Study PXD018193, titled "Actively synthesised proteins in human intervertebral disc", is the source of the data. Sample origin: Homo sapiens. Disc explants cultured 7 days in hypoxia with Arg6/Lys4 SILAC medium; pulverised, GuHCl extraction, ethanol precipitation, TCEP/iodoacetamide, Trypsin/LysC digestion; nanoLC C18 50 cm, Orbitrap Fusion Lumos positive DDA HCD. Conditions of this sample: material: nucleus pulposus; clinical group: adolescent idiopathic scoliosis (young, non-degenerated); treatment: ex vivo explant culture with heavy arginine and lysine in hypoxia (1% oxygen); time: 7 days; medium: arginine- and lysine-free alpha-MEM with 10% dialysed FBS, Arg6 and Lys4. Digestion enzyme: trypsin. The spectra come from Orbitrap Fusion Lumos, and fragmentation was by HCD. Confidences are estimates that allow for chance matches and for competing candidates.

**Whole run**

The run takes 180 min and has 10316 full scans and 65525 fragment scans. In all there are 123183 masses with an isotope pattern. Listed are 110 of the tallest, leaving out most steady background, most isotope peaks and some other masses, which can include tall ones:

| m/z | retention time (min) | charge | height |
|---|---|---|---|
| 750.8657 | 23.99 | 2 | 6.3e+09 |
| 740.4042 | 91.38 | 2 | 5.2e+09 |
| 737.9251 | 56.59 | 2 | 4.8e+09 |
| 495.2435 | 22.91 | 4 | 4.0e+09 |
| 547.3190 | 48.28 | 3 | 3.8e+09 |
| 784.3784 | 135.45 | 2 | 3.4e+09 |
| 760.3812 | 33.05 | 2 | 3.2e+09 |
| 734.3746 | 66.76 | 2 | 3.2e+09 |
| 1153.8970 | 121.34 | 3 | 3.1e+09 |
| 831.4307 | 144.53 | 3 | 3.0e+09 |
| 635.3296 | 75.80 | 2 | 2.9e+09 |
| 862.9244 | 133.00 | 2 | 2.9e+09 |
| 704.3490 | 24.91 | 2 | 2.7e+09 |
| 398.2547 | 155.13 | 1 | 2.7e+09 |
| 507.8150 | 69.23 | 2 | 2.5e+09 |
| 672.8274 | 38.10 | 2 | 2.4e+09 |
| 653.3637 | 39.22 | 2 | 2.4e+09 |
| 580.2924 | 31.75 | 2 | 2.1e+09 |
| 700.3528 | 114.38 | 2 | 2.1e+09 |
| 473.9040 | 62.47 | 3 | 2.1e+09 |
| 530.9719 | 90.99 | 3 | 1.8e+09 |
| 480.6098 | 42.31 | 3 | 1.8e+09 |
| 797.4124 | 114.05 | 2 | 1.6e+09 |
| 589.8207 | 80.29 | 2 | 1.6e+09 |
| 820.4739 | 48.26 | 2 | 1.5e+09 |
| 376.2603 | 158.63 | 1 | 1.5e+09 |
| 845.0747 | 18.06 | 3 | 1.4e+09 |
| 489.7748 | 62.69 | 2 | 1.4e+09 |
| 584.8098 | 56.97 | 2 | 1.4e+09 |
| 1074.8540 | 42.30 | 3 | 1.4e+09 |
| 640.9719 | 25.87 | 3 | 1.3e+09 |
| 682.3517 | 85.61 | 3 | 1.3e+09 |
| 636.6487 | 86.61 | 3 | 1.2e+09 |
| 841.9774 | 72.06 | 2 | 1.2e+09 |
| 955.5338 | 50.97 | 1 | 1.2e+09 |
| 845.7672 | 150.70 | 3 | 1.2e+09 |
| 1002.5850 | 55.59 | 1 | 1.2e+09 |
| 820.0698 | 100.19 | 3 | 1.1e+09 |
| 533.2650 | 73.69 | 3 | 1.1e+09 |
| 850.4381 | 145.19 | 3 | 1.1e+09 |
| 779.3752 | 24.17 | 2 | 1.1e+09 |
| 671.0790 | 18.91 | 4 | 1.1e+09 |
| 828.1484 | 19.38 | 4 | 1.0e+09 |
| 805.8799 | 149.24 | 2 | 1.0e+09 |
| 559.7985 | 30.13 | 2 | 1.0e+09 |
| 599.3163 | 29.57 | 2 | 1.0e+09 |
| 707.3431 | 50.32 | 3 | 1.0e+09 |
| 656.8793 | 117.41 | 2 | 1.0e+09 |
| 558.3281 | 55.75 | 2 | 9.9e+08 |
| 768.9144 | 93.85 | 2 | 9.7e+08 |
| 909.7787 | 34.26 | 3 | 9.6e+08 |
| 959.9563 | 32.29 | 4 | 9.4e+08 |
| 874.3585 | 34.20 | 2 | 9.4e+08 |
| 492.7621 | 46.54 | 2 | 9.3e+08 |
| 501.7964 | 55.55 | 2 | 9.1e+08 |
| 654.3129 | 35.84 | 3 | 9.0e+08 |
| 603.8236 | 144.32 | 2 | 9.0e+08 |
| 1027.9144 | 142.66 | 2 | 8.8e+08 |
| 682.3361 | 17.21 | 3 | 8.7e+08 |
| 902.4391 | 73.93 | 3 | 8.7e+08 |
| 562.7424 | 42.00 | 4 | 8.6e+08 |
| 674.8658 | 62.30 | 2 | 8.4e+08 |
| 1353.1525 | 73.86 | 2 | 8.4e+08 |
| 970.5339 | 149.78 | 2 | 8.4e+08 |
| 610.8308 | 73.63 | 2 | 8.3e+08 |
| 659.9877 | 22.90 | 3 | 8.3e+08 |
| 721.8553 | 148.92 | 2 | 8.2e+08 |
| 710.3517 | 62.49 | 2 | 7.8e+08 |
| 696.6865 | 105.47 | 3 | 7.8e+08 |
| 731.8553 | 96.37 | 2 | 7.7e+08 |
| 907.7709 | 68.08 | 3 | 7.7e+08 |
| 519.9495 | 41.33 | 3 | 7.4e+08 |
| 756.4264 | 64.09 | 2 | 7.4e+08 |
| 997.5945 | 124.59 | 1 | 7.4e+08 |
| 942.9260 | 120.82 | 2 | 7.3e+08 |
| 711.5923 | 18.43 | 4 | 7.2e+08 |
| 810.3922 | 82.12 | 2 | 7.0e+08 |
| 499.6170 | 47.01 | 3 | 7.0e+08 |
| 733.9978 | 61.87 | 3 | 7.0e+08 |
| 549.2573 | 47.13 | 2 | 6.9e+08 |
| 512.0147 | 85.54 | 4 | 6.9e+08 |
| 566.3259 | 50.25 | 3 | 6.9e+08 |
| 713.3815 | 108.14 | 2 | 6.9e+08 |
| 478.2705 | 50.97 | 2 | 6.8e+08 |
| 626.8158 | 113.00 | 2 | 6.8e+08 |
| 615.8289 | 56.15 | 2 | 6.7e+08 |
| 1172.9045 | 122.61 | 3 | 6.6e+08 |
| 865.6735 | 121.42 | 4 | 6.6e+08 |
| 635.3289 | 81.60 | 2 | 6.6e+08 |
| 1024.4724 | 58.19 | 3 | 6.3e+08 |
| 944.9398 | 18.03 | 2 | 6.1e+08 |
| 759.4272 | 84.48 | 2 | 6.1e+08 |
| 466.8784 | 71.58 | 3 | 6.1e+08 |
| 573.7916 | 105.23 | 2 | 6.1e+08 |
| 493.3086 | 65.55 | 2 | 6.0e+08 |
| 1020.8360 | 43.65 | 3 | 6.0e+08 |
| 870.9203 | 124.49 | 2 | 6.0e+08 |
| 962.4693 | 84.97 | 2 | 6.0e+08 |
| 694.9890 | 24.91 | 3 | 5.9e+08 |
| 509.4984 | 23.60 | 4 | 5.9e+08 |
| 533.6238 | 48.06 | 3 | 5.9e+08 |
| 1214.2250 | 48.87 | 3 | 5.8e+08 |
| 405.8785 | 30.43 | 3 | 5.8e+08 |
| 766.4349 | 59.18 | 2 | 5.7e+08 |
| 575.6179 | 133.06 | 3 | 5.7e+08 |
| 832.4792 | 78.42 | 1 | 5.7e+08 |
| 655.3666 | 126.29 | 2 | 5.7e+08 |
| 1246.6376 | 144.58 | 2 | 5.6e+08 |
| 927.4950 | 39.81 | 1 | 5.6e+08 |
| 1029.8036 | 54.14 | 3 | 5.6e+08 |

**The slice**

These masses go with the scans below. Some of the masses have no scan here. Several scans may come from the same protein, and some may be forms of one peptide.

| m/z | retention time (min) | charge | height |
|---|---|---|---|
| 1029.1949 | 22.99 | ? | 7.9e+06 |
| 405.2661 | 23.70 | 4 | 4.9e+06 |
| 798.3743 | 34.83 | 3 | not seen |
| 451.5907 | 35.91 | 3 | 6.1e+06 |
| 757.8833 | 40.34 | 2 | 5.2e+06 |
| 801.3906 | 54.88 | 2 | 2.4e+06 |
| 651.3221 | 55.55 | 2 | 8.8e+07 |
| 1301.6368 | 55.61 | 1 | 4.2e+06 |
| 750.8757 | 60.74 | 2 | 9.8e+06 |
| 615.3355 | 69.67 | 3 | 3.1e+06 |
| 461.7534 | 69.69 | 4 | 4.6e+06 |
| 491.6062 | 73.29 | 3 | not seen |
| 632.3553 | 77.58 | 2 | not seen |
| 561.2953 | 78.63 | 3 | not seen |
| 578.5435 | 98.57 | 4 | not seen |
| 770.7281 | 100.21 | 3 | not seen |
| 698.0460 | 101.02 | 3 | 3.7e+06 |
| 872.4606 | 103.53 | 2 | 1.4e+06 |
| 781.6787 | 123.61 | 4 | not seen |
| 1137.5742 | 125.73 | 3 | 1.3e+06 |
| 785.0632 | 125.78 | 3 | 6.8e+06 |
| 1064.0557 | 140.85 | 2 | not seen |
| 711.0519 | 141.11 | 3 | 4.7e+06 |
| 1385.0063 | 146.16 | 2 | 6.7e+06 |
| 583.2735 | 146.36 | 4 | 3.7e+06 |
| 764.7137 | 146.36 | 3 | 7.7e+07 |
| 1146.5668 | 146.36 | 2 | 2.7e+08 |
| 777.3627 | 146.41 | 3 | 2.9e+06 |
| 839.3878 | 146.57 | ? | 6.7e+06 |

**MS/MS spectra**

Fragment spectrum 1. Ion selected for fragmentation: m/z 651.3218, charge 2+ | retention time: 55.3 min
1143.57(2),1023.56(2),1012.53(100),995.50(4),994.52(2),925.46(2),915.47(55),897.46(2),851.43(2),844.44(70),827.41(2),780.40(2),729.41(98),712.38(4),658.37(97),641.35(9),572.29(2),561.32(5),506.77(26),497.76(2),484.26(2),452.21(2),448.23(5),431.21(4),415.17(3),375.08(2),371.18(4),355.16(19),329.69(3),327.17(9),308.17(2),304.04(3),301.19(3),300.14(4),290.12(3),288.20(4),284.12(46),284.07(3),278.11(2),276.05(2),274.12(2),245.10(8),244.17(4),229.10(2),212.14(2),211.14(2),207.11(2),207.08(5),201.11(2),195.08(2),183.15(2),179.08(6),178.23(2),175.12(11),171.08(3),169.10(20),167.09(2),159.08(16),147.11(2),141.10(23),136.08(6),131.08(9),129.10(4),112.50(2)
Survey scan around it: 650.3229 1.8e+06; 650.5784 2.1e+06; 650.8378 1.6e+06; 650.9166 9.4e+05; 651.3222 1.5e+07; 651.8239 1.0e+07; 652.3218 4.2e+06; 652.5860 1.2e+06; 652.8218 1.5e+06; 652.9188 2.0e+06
Peptide matches:
1. SAMPADAPLC[Carbamidomethyl]LR [confident, 99%]
Peak assignments: 1012.53 [y9]; 729.41 [y6]; 658.37 [y5]; 844.44 [y7]; 915.47 [y8]; 284.12 [PAD internal]; 506.77 [y9²⁺]; 141.10 [PA-CO internal]; 169.10 [PA internal]; 355.16 [PADA internal]; 159.08 [b2]; 175.12 [y1]; 131.08 [a2]; 641.35 [y5-NH3]; 561.32 [y4]; 448.23 [y3]; 371.18 [PLC[Carbamidomethyl] internal]; 431.21 [y3-NH3]; 288.20 [y2]; 995.50 [y9-NH3]; 300.14 [AMP internal]; 712.38 [y6-NH3]; 290.12 [b3]; 415.17 [MPAD internal]; 497.76 [y9-H2O²⁺]; 1143.57 [y10]; 572.29 [y10²⁺]; 827.41 [y7-NH3]; 452.21 [PADAP internal]; 201.11 [MP-CO internal]; 229.10 [MP internal]; 484.26 [PLC[Carbamidomethyl]L internal]; 897.46 [y8-H2O]; 211.14 [PL internal]; 274.12 [LC[Carbamidomethyl] internal]; 183.15 [PL-CO internal]; 994.52 [y9-H2O]

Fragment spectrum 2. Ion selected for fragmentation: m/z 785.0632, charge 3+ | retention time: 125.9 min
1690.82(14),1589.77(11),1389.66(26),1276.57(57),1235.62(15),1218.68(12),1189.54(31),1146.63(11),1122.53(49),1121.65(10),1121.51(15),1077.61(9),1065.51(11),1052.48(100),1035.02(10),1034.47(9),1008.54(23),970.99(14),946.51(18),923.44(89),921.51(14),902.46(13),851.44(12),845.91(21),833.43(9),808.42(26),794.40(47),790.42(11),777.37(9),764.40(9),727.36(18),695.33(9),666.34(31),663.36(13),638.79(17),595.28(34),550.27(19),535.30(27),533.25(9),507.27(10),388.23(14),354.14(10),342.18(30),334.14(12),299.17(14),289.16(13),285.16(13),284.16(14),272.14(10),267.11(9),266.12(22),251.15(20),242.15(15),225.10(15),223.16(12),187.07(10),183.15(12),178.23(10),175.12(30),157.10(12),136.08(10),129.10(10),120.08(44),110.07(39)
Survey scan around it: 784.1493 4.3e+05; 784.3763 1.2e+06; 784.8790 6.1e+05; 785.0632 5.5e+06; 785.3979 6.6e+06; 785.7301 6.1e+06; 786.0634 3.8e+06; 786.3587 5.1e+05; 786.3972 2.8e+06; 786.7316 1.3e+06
Peptide matches:
1. [Carbamyl]-LQGAHLTSILSHEEQMFVNR [probable, 90%]
Peak assignments: 1052.48 [y8]; 923.44 [y7]; 1276.57 [y10]; 794.40 [y6]; 120.08 [imm(F)]; 110.07 [imm(H)]; 595.28 [y9²⁺]; 666.34 [y5]; 1189.54 [y9]; 342.18 [b3]; 175.12 [y1]; 535.30 [y4]; 1389.66 [y11]; 266.12 [GAH internal]; 845.91 [y14²⁺]; 251.15 [HL internal]; 550.27 [b5]; 946.51 [b9-H2O]; 638.79 [y10²⁺]; 225.10 [SH internal]; 970.99 [y16²⁺]; 388.23 [y3]; 1690.82 [y14]; 902.46 [y15²⁺]; 285.16 [b2]; 289.16 [y2]; 663.36 [b6]; 223.16 [HL-CO internal]; 157.10 [b1]; 851.44 [b8]; 1589.77 [y13]; 1146.63 [b11-H2O]; 129.10 [a1]; 1035.02 [y18²⁺]; 272.14 [y2-NH3]; 354.14 [SHE internal]; 695.33 [y11²⁺]; 267.11 [HE internal]; 1077.61 [b10]; 833.43 [b8-H2O]; 1034.47 [y8-H2O]; 533.25 [b5-NH3]; 764.40 [b7]; 777.37 [y6-NH3]

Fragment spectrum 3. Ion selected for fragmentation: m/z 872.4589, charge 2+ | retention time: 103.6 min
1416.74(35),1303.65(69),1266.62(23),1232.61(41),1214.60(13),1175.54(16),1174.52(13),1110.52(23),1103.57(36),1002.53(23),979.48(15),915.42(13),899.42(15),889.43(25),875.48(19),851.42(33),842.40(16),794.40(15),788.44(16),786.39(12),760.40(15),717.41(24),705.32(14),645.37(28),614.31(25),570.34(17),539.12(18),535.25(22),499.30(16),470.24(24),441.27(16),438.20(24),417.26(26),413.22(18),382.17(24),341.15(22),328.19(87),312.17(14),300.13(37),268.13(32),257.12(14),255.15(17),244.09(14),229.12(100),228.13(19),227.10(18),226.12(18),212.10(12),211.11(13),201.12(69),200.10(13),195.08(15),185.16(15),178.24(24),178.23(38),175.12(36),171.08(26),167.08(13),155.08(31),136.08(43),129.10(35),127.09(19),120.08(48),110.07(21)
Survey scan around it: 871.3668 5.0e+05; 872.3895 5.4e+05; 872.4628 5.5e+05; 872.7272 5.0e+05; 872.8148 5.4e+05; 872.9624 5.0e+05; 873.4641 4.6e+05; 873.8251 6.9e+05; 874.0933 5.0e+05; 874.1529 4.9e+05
Peptide matches:
1. DIVIAETLEDLDRNK [confident, 99%]
Peak assignments: 229.12 [b2]; 328.19 [b3]; 201.12 [a2]; 1303.65 [y11]; 1232.61 [y10]; 1103.57 [y9]; 1416.74 [y12]; 129.10 [y1-H2O]; 645.37 [y5]; 417.26 [y3]; 889.43 [y7]; 1002.53 [y8]; 441.27 [b4]; 760.40 [y6]; 211.11 [b2-H2O]; 1214.60 [y10-H2O]

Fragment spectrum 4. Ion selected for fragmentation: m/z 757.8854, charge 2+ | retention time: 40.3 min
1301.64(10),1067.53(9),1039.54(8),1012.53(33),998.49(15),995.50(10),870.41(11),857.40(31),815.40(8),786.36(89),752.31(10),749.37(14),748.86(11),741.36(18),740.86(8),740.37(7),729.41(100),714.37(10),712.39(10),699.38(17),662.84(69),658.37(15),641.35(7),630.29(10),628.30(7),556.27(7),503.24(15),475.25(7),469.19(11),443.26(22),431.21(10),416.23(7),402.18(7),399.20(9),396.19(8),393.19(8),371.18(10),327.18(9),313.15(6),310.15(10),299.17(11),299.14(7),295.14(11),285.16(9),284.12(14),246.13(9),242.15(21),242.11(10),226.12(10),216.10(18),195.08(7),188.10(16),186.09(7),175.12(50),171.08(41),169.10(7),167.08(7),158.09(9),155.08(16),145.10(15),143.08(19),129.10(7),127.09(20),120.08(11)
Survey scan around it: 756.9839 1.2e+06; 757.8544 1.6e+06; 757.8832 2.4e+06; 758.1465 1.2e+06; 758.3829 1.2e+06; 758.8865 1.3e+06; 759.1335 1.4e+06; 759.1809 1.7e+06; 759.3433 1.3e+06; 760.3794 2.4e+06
Compared with scan 1, this peptide measures about 213.13 Da heavier. Recurring here: scan 1's y1, y5, y6 and y9. Moved by the same mass: that scan's b3 to 503.24 (b4 here).
Peptide matches:
1. [Carbamidomethyl]-RSAMPADAPLC[Carbamidomethyl]LR [probable, 85%]
Peak assignments: 729.41 [y6]; 786.36 [b7]; 175.12 [y1]; 1012.53 [y9]; 857.40 [b8]; 503.24 [b4]; 658.37 [y5]; 749.37 [precursor-NH3²⁺]; 284.12 [PAD internal]; 371.18 [PLC[Carbamidomethyl] internal]; 995.50 [y9-NH3]; 712.39 [y6-NH3]; 431.21 [y3-NH3]; 1301.64 [y12]; 158.09 [y1-NH3]; 1067.53 [b10]; 1039.54 [a10]; 475.25 [a4]; 641.35 [y5-NH3]

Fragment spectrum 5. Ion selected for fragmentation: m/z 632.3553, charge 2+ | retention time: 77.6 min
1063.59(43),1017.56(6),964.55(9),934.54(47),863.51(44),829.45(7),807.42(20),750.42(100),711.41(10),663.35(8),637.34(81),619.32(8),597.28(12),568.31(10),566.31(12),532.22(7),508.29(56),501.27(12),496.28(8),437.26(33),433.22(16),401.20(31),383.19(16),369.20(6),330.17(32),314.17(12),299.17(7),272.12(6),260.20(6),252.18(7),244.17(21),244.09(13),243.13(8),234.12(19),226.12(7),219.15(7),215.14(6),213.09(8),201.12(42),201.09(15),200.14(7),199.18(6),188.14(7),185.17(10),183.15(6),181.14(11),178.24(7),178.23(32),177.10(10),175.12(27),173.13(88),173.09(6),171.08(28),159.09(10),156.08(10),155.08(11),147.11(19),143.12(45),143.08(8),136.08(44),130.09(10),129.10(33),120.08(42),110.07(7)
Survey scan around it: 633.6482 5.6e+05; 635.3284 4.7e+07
Peptide matches:
1. SIEALLEAGQAR[Label:13C(6)] [confident, 99%]
Peak assignments: 750.42 [y7]; 173.13 [a2]; 637.34 [y6]; 508.29 [y5]; 934.54 [y9]; 863.51 [y8]; 1063.59 [y10]; 201.12 [b2]; 437.26 [y4]; 330.17 [b3]; 401.20 [b4]; 383.19 [b4-H2O]; 201.09 [EA internal]; 314.17 [IEA internal]; 181.14 [y1]; 243.13 [IE internal]; 496.28 [b5-H2O]; 619.32 [y6-H2O]; 252.18 [y2]; 215.14 [IE-CO internal]; 173.09 [EA-CO internal]

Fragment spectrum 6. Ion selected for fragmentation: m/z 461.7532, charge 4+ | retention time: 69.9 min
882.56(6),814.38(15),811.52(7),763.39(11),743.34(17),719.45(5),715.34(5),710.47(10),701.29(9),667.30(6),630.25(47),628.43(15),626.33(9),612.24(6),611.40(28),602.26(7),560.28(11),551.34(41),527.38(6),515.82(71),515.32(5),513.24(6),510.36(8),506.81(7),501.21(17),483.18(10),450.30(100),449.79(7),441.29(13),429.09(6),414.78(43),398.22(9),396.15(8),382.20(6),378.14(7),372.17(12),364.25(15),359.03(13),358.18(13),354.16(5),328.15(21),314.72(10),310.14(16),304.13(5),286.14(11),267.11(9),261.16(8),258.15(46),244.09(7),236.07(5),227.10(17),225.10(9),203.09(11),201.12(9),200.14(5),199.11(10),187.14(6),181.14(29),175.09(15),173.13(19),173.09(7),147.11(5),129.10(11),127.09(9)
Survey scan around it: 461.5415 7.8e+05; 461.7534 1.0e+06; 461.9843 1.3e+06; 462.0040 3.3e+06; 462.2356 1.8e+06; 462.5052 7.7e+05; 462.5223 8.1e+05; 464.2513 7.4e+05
Peptide matches:
1. FSHEEIAMATVTALR[Label:13C(6)]R[Label:13C(6)] [confident, 99%]
Peak assignments: 450.30 [y8²⁺]; 515.82 [y9²⁺]; 630.25 [b5]; 414.78 [y7²⁺]; 551.34 [y10²⁺]; 181.14 [y1]; 611.40 [y5-NH3]; 173.13 [TV-CO internal]; 743.34 [b6]; 501.21 [b4]; 175.09 [AM-CO internal]; 364.25 [y6²⁺]; 628.43 [y5]; 814.38 [b7]; 441.29 [y8-H2O²⁺]; 372.17 [b3]; 203.09 [AM internal]; 314.72 [y5²⁺]; 710.47 [y6-NH3]; 483.18 [SHEE internal]; 225.10 [SH internal]; 201.12 [TV internal]; 267.11 [HE internal]; 510.36 [y4-NH3]; 396.15 [HEE internal]; 811.52 [y7-NH3]; 602.26 [a5]; 378.14 [HEE-H2O internal]; 506.81 [y9-H2O²⁺]; 173.09 [AT internal]; 882.56 [y8-NH3]; 527.38 [y4]; 612.24 [b5-H2O]; 304.13 [MAT internal]; 715.34 [a6]; 354.16 [b3-H2O]

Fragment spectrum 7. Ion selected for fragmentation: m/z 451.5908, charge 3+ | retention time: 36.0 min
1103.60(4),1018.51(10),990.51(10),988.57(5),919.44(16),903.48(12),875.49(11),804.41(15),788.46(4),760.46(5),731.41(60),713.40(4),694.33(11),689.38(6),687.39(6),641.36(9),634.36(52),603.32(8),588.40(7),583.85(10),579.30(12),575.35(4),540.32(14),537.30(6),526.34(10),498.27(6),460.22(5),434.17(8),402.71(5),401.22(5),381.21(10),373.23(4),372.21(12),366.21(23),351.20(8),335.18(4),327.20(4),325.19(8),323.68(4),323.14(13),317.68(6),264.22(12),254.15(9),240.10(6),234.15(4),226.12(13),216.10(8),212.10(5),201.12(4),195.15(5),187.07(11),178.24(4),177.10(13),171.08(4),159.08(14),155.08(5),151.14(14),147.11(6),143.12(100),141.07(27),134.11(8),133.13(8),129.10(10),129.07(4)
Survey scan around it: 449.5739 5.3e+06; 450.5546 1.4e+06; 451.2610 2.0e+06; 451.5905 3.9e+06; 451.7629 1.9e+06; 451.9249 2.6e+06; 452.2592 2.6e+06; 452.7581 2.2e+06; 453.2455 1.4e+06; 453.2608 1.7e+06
Peptide matches:
1. ADDGR[Label:13C(6)]PFPQVIK[Label:2H(4)] [probable, 85%]
Peak assignments: 151.14 [y1]; 159.08 [a2]; 264.22 [y2]; 187.07 [b2]; 526.34 [y9²⁺]; 583.85 [y10²⁺]; 641.36 [y11²⁺]; 134.11 [y1-NH3]; 133.13 [y1-H2O]; 588.40 [y5]

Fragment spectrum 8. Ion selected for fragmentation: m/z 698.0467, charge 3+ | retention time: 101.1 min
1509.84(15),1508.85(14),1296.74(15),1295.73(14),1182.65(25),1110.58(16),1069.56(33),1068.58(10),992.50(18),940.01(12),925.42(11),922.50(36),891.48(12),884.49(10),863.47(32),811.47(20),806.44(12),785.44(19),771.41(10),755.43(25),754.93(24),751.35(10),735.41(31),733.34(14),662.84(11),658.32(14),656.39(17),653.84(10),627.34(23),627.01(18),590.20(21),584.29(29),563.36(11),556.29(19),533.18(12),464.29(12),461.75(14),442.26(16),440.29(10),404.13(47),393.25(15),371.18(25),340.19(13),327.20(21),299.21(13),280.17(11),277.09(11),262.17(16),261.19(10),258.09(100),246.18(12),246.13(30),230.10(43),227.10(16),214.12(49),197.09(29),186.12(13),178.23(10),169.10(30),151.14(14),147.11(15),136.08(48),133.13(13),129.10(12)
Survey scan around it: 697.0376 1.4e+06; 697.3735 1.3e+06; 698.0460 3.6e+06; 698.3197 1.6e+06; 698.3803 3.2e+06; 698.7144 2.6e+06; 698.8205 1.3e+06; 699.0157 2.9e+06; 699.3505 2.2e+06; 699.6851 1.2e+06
Peptide matches:
1. VNPC[Carbamidomethyl]IGGVILFHETLYQK[Label:2H(4)] [confident, 99%]
Peak assignments: 214.12 [b2]; 136.08 [imm(Y)]; 922.50 [y7]; 1069.56 [y8]; 197.09 [b2-NH3]; 584.29 [b5]; 371.18 [PC[Carbamidomethyl]I internal]; 1182.65 [y9]; 755.43 [y13²⁺ 13C]; 754.93 [y13²⁺]; 627.34 [y16³⁺ 13C]; 327.20 [IGGV internal]; 811.47 [y14²⁺]; 556.29 [a5]; 785.44 [y6]; 627.01 [y16³⁺]; 656.39 [y5]; 262.17 [y2-NH3]; 442.26 [y3]; 1509.84 [y13 13C]; 1296.74 [y10 13C]; 1295.73 [y10]; 1508.85 [y13]; 461.75 [y7²⁺]; 151.14 [y1]; 186.12 [a2]; 133.13 [y1-H2O]; 940.01 [y16²⁺]; 891.48 [y15²⁺]; 261.19 [y2-H2O]

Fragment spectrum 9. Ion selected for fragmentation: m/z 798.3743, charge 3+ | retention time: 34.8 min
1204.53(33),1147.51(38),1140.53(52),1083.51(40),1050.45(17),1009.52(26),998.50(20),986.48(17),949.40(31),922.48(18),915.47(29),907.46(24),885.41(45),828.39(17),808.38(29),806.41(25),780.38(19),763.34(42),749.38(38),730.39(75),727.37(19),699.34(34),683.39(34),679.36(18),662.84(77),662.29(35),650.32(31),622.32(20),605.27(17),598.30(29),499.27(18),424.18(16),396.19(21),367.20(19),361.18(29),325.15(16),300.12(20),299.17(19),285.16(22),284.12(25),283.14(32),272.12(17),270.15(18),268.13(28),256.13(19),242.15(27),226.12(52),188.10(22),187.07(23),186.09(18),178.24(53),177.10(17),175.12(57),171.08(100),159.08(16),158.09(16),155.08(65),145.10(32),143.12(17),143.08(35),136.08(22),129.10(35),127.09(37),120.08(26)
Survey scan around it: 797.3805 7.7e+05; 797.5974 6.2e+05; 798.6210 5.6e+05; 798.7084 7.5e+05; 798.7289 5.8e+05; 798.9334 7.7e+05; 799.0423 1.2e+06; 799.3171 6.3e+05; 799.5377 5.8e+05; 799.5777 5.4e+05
Peptide matches:
1. TGP[Oxidation]P[Oxidation]GPP[Oxidation]GVVGPQGPTGETGPM[Oxidation]GER [unlikely, 35%]
2. TGP[Oxidation]P[Oxidation]GPP[Oxidation]GVVGPQGPTGETGP[Oxidation]MGER [unlikely, 25%]
3. TGPP[Oxidation]GP[Oxidation]P[Oxidation]GVVGPQGPTGETGPM[Oxidation]GER [unlikely, 5%]
Too few site-determining ions to place the modification firmly.
Peak assignments, taking the likeliest candidate: 175.12 [y1]; 1140.53 [y12-CH4SO]; 885.41 [y9-CH4SO]; 763.34 [y7]; 1083.51 [y11-CH4SO]; 1147.51 [y11]; 662.29 [y6]; 699.34 [y7-CH4SO]; 1204.53 [y12]; 283.14 [GPQ internal]; 949.40 [y9]; 361.18 [y3]; 808.38 [b9]; 598.30 [y6-CH4SO]; 268.13 [P[Oxidation]GP internal]; 284.12 [GP[Oxidation]P[Oxidation] internal]; 907.46 [b10]; 367.20 [PP[Oxidation]GV internal]; 256.13 [GPT internal]; 270.15 [P[Oxidation]GV internal]; 272.12 [b3]; 1050.45 [y10]; 828.39 [y8-CH4SO]; 605.27 [y5]; 159.08 [b2]; 325.15 [GPP[Oxidation]G internal]; 158.09 [y1-NH3]; 424.18 [b5-H2O]

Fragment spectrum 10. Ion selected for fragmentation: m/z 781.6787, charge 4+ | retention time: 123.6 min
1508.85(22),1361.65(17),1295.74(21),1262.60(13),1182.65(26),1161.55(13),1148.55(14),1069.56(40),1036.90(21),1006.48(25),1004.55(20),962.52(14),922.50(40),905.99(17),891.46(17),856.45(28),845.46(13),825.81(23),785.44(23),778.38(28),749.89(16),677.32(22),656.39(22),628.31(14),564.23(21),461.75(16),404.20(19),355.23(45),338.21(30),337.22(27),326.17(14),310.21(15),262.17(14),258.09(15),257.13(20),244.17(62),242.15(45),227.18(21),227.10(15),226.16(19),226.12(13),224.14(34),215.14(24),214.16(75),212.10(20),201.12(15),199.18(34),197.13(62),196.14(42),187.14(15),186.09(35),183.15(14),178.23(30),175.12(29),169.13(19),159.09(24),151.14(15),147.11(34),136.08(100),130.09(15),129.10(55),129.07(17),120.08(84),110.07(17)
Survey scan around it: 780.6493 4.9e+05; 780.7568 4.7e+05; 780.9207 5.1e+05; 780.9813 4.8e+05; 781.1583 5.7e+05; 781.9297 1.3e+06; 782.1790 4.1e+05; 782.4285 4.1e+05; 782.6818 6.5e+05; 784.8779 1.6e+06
Against scan 8, this peptide measures about 1031.57 Da heavier. The peaks in common include that scan's y5, y6, y7, y7²⁺, y8, y9, y10 and y13.
Peptide matches:
1. QLLLTADDR[Label:13C(6)]VNPC[Carbamidomethyl]IGGVILFHETLYQK[Label:2H(4)] [probable, 90%]
Peak assignments: 136.08 [imm(Y)]; 120.08 [imm(F)]; 214.16 [a2]; 197.13 [LT-H2O internal]; 242.15 [b2]; 355.23 [b3]; 922.50 [y7]; 1069.56 [y8]; 224.14 [b2-H2O]; 199.18 [LL-CO internal]; 338.21 [b3-NH3]; 856.45 [b16-H2O²⁺]; 337.22 [b3-H2O]; 1182.65 [y9]; 215.14 [LT internal]; 785.44 [y6]; 1508.85 [y13]; 656.39 [y5]; 227.18 [LL internal]; 1295.74 [y10]; 212.10 [NP internal]; 905.99 [b17-H2O²⁺]; 110.07 [imm(H)]; 461.75 [y7²⁺]; 258.09 [PC[Carbamidomethyl] internal]; 151.14 [y1]; 187.14 [LT-CO internal]; 262.17 [y2-NH3]; 962.52 [b18-H2O²⁺]

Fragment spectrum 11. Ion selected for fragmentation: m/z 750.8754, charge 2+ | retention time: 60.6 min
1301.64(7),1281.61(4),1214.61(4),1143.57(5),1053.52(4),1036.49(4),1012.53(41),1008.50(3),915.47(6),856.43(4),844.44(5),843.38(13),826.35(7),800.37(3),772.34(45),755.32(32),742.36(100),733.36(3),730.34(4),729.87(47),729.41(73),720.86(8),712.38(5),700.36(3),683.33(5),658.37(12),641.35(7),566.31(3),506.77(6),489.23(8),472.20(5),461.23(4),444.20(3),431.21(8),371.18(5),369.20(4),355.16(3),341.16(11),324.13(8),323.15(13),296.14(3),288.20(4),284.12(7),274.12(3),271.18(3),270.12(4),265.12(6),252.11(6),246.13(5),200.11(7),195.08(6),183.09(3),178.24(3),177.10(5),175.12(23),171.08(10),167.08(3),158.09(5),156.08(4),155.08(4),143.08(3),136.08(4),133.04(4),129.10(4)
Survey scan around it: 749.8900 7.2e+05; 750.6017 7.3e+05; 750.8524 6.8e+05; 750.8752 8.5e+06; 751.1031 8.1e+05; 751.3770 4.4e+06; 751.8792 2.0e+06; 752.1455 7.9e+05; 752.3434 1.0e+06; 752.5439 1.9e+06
Relative to scan 4, this peptide measures about 14.02 Da lighter. The peaks in common include scan 4's y1, y5, y6, y9 and y12. Moved by the same mass: that scan's b4 to 489.23, b7 to 772.34, b8 to 843.38, b10 to 1053.52.
Peptide matches:
1. [Carbamyl]-RSAMPADAPLC[Carbamidomethyl]LR [probable, 90%]
Peak assignments: 742.36 [precursor-NH3²⁺]; 729.41 [y6]; 772.34 [b7]; 1012.53 [y9]; 755.32 [b7-NH3]; 175.12 [y1]; 843.38 [b8]; 658.37 [y5]; 341.16 [b3-NH3]; 489.23 [b4]; 431.21 [y3-NH3]; 200.11 [b1]; 826.35 [b8-NH3]; 1301.64 [y12]; 284.12 [PAD internal]; 641.35 [y5-NH3]; 915.47 [y8]; 506.77 [y9²⁺]; 712.38 [y6-NH3]; 844.44 [y7]; 1143.57 [y10]; 371.18 [PLC[Carbamidomethyl] internal]; 472.20 [b4-NH3]; 246.13 [LC[Carbamidomethyl]-CO internal]; 158.09 [y1-NH3]; 1214.61 [y11]; 1053.52 [b10]; 133.04 [imm(C(cam))]; 461.23 [a4]; 288.20 [y2]; 270.12 [b2-NH3]; 1036.49 [b10-NH3]; 355.16 [PADA internal]; 271.18 [y2-NH3]; 274.12 [LC[Carbamidomethyl] internal]

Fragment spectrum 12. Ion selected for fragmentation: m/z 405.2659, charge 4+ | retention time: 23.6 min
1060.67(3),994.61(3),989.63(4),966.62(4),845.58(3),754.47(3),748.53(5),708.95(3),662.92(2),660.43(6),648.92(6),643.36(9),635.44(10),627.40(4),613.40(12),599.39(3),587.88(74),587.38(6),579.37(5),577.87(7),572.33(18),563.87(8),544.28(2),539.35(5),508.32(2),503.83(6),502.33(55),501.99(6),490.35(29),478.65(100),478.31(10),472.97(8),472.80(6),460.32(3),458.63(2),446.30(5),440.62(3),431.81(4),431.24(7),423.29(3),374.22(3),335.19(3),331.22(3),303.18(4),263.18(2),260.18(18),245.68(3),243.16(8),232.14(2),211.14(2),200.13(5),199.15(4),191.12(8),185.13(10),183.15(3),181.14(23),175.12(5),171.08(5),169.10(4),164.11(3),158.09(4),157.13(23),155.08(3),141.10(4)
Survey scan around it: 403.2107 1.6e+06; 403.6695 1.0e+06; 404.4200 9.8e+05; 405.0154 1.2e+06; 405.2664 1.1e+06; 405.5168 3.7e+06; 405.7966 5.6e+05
Peptide matches:
1. IAPR[Label:13C(6)]PASGPIR[Label:13C(6)]PIVR[Label:13C(6)] [confident, 99%]
Peak assignments: 478.65 [y13³⁺]; 587.88 [y11²⁺]; 502.33 [y14³⁺]; 490.35 [y4]; 157.13 [a2]; 181.14 [y1]; 260.18 [PR[Label:13C(6)] internal]; 572.33 [PR[Label:13C(6)]PASG internal]; 635.44 [y5-NH3]; 185.13 [b2]; 503.83 [y9²⁺]; 660.43 [y12-NH3²⁺]; 539.35 [y10²⁺]; 446.30 [y12³⁺]; 748.53 [y6-NH3]; 579.37 [y11-NH3²⁺]; 141.10 [AP-CO internal]; 431.81 [y7²⁺]; 989.63 [y9-NH3]; 169.10 [AP internal]; 183.15 [PI-CO internal]; 164.11 [y1-NH3]; 460.32 [y8²⁺]; 423.29 [y7-NH3²⁺]; 155.08 [GP internal]; 708.95 [y13-NH3²⁺]; 245.68 [y4²⁺]; 845.58 [y7-NH3]; 1060.67 [y10-NH3]; 331.22 [APR[Label:13C(6)] internal]; 211.14 [PI internal]; 263.18 [y2-NH3]

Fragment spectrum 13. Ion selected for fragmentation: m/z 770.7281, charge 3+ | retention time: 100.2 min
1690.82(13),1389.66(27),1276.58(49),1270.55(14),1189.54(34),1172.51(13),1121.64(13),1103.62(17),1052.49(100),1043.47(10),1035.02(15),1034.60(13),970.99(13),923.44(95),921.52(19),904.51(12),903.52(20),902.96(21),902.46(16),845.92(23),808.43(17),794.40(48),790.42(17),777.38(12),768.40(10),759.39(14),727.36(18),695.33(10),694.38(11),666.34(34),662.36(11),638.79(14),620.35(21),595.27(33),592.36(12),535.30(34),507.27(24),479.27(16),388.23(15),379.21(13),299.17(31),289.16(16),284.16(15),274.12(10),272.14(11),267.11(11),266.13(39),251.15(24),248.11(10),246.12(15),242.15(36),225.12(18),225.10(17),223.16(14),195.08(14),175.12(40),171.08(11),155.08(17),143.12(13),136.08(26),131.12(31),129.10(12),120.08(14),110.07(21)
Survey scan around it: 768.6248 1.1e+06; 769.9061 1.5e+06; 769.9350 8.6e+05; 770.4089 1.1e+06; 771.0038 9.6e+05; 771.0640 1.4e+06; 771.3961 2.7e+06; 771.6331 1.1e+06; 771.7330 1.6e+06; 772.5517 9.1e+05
Against scan 2, the neutral mass is about 43.01 Da lighter. Recurring here: that scan's y10²⁺, y11, y11²⁺, y14, y14²⁺, y15²⁺, y16²⁺ and y18²⁺. Shifted by that mass: scan 2's b2 to 242.15, b3 to 299.17, b5 to 507.27, b6 to 620.35, b8 to 808.43.
Peptide matches:
1. LQGAHLTSILSHEEQMFVNR [confident, 99%]
Peak assignments: 1052.49 [y8]; 923.44 [y7]; 1276.58 [y10]; 794.40 [y6]; 175.12 [y1]; 266.13 [GAH internal]; 242.15 [b2]; 1189.54 [y9]; 666.34 [y5]; 535.30 [y4]; 595.27 [y9²⁺]; 299.17 [b3]; 1389.66 [y11]; 507.27 [b5]; 251.15 [HL internal]; 845.92 [y14²⁺]; 110.07 [imm(H)]; 902.96 [y15²⁺ 13C]; 620.35 [b6]; 921.52 [b9]; 225.12 [b2-NH3]; 1103.62 [b11-H2O]; 225.10 [SH internal]; 808.43 [b8]; 790.42 [b8-H2O]; 902.46 [y15²⁺]; 479.27 [a5]; 289.16 [y2]; 388.23 [y3]; 1035.02 [y18²⁺]; 638.79 [y10²⁺]; 120.08 [imm(F)]; 223.16 [HL-CO internal]; 970.99 [y16²⁺]; 1690.82 [y14]; 1121.64 [b11]; 379.21 [GAHL internal]; 1034.60 [b10]; 1172.51 [y9-NH3]; 777.38 [y6-NH3]; 592.36 [a6]; 267.11 [HE internal]; 272.14 [y2-NH3]; 694.38 [b13²⁺]; 695.33 [y11²⁺]

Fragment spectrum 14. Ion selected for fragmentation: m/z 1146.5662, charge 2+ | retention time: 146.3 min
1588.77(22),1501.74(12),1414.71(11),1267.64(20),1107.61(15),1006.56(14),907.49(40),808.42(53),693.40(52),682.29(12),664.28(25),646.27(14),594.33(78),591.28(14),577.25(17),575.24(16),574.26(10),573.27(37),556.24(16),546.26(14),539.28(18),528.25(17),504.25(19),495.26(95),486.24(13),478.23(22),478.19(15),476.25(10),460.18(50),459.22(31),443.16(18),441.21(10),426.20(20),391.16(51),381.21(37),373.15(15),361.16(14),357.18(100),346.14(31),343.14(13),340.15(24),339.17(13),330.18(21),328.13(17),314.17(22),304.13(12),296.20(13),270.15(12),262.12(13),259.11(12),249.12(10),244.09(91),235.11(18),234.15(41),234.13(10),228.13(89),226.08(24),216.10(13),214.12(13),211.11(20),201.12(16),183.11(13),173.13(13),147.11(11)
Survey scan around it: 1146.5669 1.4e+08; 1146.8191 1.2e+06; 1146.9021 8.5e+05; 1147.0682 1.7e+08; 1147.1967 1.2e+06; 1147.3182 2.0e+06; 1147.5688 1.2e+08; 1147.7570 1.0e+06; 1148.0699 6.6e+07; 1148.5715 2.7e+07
Peptide matches:
1. INEFSISSFC[Carbamidomethyl]TVVDVVNFSK [confident, 99%]
Peak assignments: 357.18 [b3]; 495.26 [y4]; 244.09 [NE internal]; 228.13 [b2]; 594.33 [y5]; 808.42 [y7]; 693.40 [y6]; 391.16 [NEF internal]; 234.15 [y2]; 907.49 [y8]; 573.27 [b5-H2O]; 381.21 [y3]; 340.15 [b3-NH3]; 226.08 [NE-H2O internal]; 1588.77 [y14]; 314.17 [VVD internal]; 478.23 [y4-NH3]; 211.11 [b2-NH3]; 1267.64 [y11]; 504.25 [b4]; 235.11 [FS internal]; 201.12 [SI internal]; 1107.61 [y10]; 478.19 [NEFS internal]; 373.15 [NEF-H2O internal]; 591.28 [b5]; 1006.56 [y9]; 361.16 [C[Carbamidomethyl]TV internal]; 214.12 [VN internal]; 486.24 [b4-H2O]; 262.12 [NF internal]; 343.14 [C[Carbamidomethyl]TV-H2O internal]; 183.11 [SI-H2O internal]; 339.17 [b3-H2O]; 173.13 [SI-CO internal]; 216.10 [NE-CO internal]; 1501.74 [y13]; 1414.71 [y12]; 147.11 [y1]; 476.25 [a4]; 234.13 [NF-CO internal]

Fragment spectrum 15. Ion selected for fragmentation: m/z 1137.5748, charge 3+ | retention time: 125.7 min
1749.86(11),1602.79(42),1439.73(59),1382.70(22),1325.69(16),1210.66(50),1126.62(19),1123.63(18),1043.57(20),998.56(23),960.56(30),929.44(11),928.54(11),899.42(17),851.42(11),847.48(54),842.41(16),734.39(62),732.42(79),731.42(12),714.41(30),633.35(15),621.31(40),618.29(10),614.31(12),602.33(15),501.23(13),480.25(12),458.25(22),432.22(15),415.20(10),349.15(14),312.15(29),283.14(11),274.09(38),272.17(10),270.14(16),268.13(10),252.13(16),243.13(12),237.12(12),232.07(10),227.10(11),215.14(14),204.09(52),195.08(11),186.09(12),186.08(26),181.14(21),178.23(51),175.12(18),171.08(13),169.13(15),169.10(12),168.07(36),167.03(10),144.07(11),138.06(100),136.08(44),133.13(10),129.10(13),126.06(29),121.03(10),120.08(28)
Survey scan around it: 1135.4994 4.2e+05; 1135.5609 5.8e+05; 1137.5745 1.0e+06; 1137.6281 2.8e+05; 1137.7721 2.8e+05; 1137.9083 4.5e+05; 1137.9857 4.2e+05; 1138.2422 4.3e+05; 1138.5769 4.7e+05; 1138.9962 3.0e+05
Peptide matches:
1. IEGSDK[Label:2H(4)]VPVDPATYGQFYGGDSYIILYNYR[Label:13C(6)] [probable, 90%]
Peak assignments: 734.39 [y5]; 1439.73 [y12]; 847.48 [y6]; 1210.66 [y9]; 136.08 [imm(Y)]; 1602.79 [y13]; 621.31 [y4]; 960.56 [y7]; 312.15 [PVD internal]; 120.08 [imm(F)]; 458.25 [y3]; 1382.70 [y11]; 181.14 [y1]; 1123.63 [y8]; 270.14 [PAT internal]; 1325.69 [y10]; 252.13 [PAT-H2O internal]; 215.14 [a2]; 349.15 [YGQ internal]; 480.25 [PVDPA internal]; 243.13 [b2]; 1749.86 [y14]; 618.29 [PATYGQ internal]

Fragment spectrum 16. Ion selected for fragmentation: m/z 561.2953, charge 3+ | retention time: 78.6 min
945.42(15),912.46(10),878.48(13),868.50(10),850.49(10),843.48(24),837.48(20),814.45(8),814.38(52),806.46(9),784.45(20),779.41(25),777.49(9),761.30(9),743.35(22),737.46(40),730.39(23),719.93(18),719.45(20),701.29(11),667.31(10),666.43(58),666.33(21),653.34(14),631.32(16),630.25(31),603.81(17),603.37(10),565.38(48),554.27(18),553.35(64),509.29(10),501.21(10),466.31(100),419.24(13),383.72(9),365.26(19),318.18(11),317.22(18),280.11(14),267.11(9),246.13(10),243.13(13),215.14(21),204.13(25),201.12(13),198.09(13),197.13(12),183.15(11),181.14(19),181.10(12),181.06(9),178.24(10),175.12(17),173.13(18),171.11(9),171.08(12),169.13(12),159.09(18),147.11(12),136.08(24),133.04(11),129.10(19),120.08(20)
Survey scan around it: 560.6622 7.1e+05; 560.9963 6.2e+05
Relative to scan 6, the neutral mass is about 162.12 Da lighter. Recurring here: scan 6's b4, b5, b7 and y1. Moved by the same mass: that scan's y4 to 365.26 (y3 here), y5 to 466.31 (y4 here).
Peptide matches:
1. FSHEEIAMATVTALR[Label:13C(6)] [confident, 99%]
Peak assignments: 466.31 [y4]; 666.43 [y6]; 814.38 [b7]; 565.38 [y5]; 737.46 [y7]; 630.25 [b5]; 120.08 [imm(F)]; 719.45 [y7-H2O]; 181.14 [y1]; 365.26 [y3]; 945.42 [b8]; 501.21 [b4]; 850.49 [y8-H2O]; 868.50 [y8]

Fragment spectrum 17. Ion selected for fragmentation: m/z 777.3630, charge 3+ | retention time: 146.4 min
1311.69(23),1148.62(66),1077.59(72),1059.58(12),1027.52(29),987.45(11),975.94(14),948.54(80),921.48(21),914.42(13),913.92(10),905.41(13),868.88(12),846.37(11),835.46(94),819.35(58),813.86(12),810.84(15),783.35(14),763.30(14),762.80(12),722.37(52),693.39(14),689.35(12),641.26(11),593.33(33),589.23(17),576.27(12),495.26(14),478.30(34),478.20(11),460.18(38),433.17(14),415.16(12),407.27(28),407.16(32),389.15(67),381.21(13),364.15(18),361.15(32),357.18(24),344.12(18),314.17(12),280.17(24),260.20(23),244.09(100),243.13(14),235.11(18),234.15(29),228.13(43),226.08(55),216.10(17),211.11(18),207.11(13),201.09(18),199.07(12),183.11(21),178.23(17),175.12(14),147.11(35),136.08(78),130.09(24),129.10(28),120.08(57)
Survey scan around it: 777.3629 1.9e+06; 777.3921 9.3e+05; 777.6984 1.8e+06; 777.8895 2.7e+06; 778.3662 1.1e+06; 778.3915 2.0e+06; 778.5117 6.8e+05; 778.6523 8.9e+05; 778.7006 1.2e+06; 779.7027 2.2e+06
Compared with scan 14, this peptide measures about 37.95 Da heavier. Shared peaks include that scan's b2, b3, y1, y2, y3, y4 and y6. Shifted by that mass: scan 14's y7 to 846.37.
Peptide matches:
1. INEFSISSFC[Carbamidomethyl]TVVDVVNFSK plus a calcium ion in place of two protons (+37.947 Da), site not determined [probable, 90%]
Peak assignments: 120.08 [imm(F)]; 228.13 [b2]; 147.11 [y1]; 234.15 [y2]; 129.10 [y1-H2O]; 130.09 [y1-NH3]; 357.18 [b3]; 211.11 [b2-NH3]; 693.39 [y6]; 495.26 [y4]; 905.41 [y16-NH3²⁺]; 914.42 [y16²⁺ 13C]; 381.21 [y3]; 813.86 [y14²⁺]; 846.37 [y7]; 987.45 [y17²⁺]; 913.92 [y16²⁺]

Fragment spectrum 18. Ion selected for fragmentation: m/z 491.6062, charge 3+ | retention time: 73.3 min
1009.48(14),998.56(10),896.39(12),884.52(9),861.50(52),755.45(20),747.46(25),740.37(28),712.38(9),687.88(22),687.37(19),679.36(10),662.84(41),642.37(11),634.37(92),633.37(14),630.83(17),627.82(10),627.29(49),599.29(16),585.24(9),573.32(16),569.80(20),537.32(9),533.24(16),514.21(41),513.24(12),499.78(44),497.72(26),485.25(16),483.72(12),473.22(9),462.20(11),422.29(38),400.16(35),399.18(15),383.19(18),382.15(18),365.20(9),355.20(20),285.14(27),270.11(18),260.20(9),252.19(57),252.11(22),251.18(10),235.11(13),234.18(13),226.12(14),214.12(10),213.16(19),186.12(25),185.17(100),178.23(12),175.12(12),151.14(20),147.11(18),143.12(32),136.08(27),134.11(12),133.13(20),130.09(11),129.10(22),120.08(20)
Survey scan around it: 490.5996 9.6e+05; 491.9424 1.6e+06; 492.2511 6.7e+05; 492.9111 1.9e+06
Peptide matches:
1. VLDFHNLPDGITK[Label:2H(4)] [confident, 99%]
Peak assignments: 185.17 [a2]; 634.37 [y6]; 252.19 [y2]; 861.50 [y8]; 499.78 [y9²⁺]; 514.21 [DFHN internal]; 422.29 [y4]; 400.16 [DFH internal]; 747.46 [y7]; 687.88 [y12²⁺ 13C]; 120.08 [imm(F)]; 151.14 [y1]; 133.13 [y1-H2O]; 213.16 [b2]; 687.37 [y12²⁺]; 270.11 [PDG internal]; 383.19 [LPDG internal]; 630.83 [y11²⁺]; 573.32 [y10²⁺]; 399.18 [FHN internal]; 234.18 [y2-H2O]; 513.24 [LDFH internal]; 134.11 [y1-NH3]; 998.56 [y9]; 365.20 [HNL internal]; 537.32 [y5]

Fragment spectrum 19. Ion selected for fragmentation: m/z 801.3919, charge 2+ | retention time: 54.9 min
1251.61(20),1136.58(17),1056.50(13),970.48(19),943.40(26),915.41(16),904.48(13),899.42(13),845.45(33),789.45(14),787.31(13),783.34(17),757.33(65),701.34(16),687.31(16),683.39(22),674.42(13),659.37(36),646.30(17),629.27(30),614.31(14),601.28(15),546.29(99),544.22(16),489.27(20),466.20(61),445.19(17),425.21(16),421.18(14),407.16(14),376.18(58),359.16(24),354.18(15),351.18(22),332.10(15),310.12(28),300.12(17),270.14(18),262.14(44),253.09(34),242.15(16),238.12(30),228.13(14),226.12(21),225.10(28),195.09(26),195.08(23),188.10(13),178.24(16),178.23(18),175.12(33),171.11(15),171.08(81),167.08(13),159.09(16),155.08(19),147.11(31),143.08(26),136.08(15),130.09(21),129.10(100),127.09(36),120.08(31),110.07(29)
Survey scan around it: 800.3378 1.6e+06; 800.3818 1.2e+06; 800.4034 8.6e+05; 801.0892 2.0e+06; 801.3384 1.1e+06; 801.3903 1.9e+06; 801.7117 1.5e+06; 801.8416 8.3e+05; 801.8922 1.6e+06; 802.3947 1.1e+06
Peptide matches:
1. [Carbamidomethyl]-VGHDYQWIGLNDK [possible, 55%]
2. VGH[Carbamidomethyl]DYQWIGLNDK [unlikely, 20%]
Too few site-determining ions to place the modification firmly.
Peak assignments, taking the likeliest candidate: 129.10 [a1]; 546.29 [y5]; 757.33 [b6]; 466.20 [b4]; 376.18 [y3]; 262.14 [y2]; 659.37 [y6]; 253.09 [HD internal]; 845.45 [y7]; 147.11 [y1]; 629.27 [b5]; 110.07 [imm(H)]; 310.12 [GHD internal]; 225.10 [HD-CO internal]; 943.40 [b7]; 195.09 [GH internal]; 359.16 [y3-NH3]; 351.18 [b3]; 130.09 [y1-NH3]; 1251.61 [y10]; 489.27 [y4]; 1136.58 [y9]; 544.22 [HDYQ internal]; 159.09 [imm(W)]; 915.41 [a7]; 601.28 [a5]; 171.11 [IG internal]; 136.08 [imm(Y)]; 407.16 [DYQ internal]; 228.13 [LN internal]; 1056.50 [b8]

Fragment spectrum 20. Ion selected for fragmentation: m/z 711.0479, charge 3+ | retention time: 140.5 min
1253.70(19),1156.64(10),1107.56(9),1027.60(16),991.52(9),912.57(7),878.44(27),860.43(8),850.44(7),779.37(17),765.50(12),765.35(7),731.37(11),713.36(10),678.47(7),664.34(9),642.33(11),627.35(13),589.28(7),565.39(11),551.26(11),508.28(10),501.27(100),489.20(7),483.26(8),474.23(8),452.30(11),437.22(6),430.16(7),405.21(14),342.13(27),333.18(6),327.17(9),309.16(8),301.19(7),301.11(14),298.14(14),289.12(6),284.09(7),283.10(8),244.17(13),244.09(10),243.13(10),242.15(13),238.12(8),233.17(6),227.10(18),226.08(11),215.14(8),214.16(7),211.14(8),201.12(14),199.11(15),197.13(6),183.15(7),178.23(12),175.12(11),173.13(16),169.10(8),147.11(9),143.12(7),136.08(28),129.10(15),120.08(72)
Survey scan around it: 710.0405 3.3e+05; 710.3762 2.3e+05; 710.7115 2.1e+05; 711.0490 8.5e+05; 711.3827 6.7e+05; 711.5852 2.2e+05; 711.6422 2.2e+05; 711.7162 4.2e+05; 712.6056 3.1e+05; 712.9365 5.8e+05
Peptide matches:
1. QLYPASAFPEDFSILTTVK[Label:2H(4)] [confident, 99%]
Peak assignments: 120.08 [imm(F)]; 136.08 [imm(Y)]; 878.44 [b8]; 342.13 [PED internal]; 1253.70 [y11]; 1027.60 [y9]; 405.21 [b3]; 242.15 [b2]; 627.35 [y11²⁺]; 765.50 [y7]; 731.37 [b7]; 565.39 [y5]; 642.33 [b6-H2O]; 452.30 [y4]; 1156.64 [y10]; 713.36 [b7-H2O]; 327.17 [PASA internal]; 860.43 [b8-H2O]; 474.23 [PASAF internal]; 912.57 [y8]; 850.44 [a8]; 214.16 [a2]; 678.47 [y6]; 489.20 [FPED internal]

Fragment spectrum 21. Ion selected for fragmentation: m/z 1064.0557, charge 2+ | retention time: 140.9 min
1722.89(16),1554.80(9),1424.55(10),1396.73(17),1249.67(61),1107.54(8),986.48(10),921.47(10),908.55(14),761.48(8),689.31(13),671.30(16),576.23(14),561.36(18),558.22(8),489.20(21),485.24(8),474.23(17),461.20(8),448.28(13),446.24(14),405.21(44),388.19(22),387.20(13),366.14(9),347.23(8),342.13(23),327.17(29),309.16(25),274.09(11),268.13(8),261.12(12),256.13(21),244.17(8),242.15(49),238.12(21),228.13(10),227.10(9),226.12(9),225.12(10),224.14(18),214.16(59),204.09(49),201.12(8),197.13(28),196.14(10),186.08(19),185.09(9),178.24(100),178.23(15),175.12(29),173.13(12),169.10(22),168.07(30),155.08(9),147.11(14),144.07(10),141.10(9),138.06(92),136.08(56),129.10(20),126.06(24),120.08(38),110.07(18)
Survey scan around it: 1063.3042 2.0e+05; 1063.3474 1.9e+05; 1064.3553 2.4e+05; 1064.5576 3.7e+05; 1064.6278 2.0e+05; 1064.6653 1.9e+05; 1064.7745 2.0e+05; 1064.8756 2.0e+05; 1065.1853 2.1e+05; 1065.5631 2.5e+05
Against scan 20, this peptide measures about 4.03 Da lighter. The peaks in common include scan 20's b2 and b3. Moved by the same mass: scan 20's y4 to 448.28, y5 to 561.36, y7 to 761.48, y8 to 908.55, y11 to 1249.67.
Peptide matches:
1. QLYPASAFPEDFSILTTVK [confident, 99%]
Peak assignments: 1249.67 [y11]; 214.16 [a2]; 136.08 [imm(Y)]; 242.15 [b2]; 405.21 [b3]; 120.08 [imm(F)]; 327.17 [PASA internal]; 342.13 [PED internal]; 388.19 [b3-NH3]; 256.13 [PAS internal]; 238.12 [PAS-H2O internal]; 489.20 [FPED internal]; 129.10 [y1-H2O]; 224.14 [b2-H2O]; 561.36 [y5]; 474.23 [PASAF internal]; 1396.73 [y12]; 1722.89 [y16]; 908.55 [y8]; 576.23 [PEDFS internal]; 147.11 [y1]; 387.20 [b3-H2O]; 689.31 [PEDFSI internal]; 448.28 [y4]; 225.12 [b2-NH3]; 1554.80 [y14]; 347.23 [y3]; 485.24 [b4-NH3]; 761.48 [y7]

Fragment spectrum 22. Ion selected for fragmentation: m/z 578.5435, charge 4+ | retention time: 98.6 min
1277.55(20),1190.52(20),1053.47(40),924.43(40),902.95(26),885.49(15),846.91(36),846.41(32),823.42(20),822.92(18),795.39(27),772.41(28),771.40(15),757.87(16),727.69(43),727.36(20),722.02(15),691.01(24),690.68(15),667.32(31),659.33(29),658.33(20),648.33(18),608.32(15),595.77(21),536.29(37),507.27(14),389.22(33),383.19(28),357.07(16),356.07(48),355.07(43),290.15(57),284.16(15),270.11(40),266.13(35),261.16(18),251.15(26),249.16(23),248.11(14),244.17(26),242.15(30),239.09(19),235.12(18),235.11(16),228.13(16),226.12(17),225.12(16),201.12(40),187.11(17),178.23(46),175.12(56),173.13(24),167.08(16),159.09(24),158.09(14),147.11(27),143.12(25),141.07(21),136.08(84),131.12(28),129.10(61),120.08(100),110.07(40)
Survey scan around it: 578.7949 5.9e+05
Relative to scan 13, the neutral mass is about 0.98 Da heavier. Recurring here: scan 13's b2, b5 and y1. Shifted by that mass: that scan's y2 to 290.15, y3 to 389.22, y4 to 536.29, y5 to 667.32, y6 to 795.39.
Peptide matches:
1. LQGAHLTSILSHEEQMFVN[Deamidated]R [confident, 99%]
Peak assignments: 120.08 [imm(F)]; 290.15 [y2]; 175.12 [y1]; 110.07 [imm(H)]; 1053.47 [y8]; 924.43 [y7]; 536.29 [y4]; 846.91 [y14²⁺ 13C]; 266.13 [GAH internal]; 389.22 [y3]; 846.41 [y14²⁺]; 667.32 [y5]; 242.15 [b2]; 795.39 [y6]; 902.95 [y15²⁺]; 691.01 [y18³⁺ 13C]; 595.77 [y9²⁺]; 823.42 [b15²⁺ 13C]; 1190.52 [y9]; 1277.55 [y10]; 822.92 [b15²⁺]; 225.12 [b2-NH3]; 690.68 [y18³⁺]; 158.09 [y1-NH3]; 507.27 [b5]

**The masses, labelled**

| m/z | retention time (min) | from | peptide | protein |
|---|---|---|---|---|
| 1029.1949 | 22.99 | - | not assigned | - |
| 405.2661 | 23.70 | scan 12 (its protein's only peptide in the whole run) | IAPR[Label:13C(6)]PASGPIR[Label:13C(6)]PIVR[Label:13C(6)] | RPL13 (rests on one peptide) |
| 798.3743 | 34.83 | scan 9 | TGP[Oxidation]P[Oxidation]GPP[Oxidation]GVVGPQGPTGETGPM[Oxidation]GER (only a guess) | COL5A1, if the peptide is right |
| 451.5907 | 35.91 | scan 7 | ADDGR[Label:13C(6)]PFPQVIK[Label:2H(4)] | ALDOA |
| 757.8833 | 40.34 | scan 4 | [Carbamidomethyl]-RSAMPADAPLC[Carbamidomethyl]LR | FMOD |
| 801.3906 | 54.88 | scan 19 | [Carbamidomethyl]-VGHDYQWIGLNDK (uncertain) | VCAN, if the peptide is right |
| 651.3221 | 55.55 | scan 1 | SAMPADAPLC[Carbamidomethyl]LR | FMOD |
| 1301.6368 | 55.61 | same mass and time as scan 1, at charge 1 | SAMPADAPLC[Carbamidomethyl]LR | FMOD |
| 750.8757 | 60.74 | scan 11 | [Carbamyl]-RSAMPADAPLC[Carbamidomethyl]LR | FMOD |
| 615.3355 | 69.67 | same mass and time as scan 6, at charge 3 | FSHEEIAMATVTALR[Label:13C(6)]R[Label:13C(6)] | ALDOA |
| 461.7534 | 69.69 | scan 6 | FSHEEIAMATVTALR[Label:13C(6)]R[Label:13C(6)] | ALDOA |
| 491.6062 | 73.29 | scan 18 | VLDFHNLPDGITK[Label:2H(4)] | COL5A1 |
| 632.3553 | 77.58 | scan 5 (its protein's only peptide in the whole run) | SIEALLEAGQAR[Label:13C(6)] | RRBP1 (rests on one peptide) |
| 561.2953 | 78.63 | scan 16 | FSHEEIAMATVTALR[Label:13C(6)] | ALDOA |
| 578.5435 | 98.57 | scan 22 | LQGAHLTSILSHEEQMFVN[Deamidated]R | VCAN |
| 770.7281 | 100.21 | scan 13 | LQGAHLTSILSHEEQMFVNR | VCAN |
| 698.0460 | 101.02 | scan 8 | VNPC[Carbamidomethyl]IGGVILFHETLYQK[Label:2H(4)] | ALDOA |
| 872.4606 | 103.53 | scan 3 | DIVIAETLEDLDRNK | RCN3 |
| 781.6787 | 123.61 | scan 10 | QLLLTADDR[Label:13C(6)]VNPC[Carbamidomethyl]IGGVILFHETLYQK[Label:2H(4)] | ALDOA |
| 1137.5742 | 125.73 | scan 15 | IEGSDK[Label:2H(4)]VPVDPATYGQFYGGDSYIILYNYR[Label:13C(6)] | GSN of Bos taurus, a contaminant |
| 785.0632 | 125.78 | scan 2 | [Carbamyl]-LQGAHLTSILSHEEQMFVNR | VCAN |
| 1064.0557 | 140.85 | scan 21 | QLYPASAFPEDFSILTTVK | COL5A1 |
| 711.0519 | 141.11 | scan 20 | QLYPASAFPEDFSILTTVK[Label:2H(4)] | COL5A1 |
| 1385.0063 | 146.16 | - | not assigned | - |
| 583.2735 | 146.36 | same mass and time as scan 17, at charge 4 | INEFSISSFC[Carbamidomethyl]TVVDVVNFSK and a calcium ion in place of two protons (+37.947 Da), position not fixed by the fragments | FMOD |
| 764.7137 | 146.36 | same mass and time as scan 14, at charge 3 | INEFSISSFC[Carbamidomethyl]TVVDVVNFSK | FMOD |
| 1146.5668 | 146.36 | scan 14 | INEFSISSFC[Carbamidomethyl]TVVDVVNFSK | FMOD |
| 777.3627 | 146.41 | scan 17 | INEFSISSFC[Carbamidomethyl]TVVDVVNFSK, carrying a calcium ion in place of two protons (+37.947 Da) at an undetermined site | FMOD |
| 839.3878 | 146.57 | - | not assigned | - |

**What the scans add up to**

- Scans 1, 4, 11, 14 and 17: 3 peptides of Fibromodulin (FMOD, Q06828). These scans cover residues 325-344 and 357-369 of its 376 residues.
- Scans 6, 7, 8, 10 and 16: 5 peptides of Fructose-bisphosphate aldolase A (ALDOA, P04075). These scans cover residues 61-99 and 244-259 of its 364 residues.
- Scans 18, 20 and 21: 2 peptides of Collagen alpha-1(V) chain (COL5A1, P20908). These scans cover residues 45-57 and 89-107 of its 1838 residues. Scan 9 may belong here too.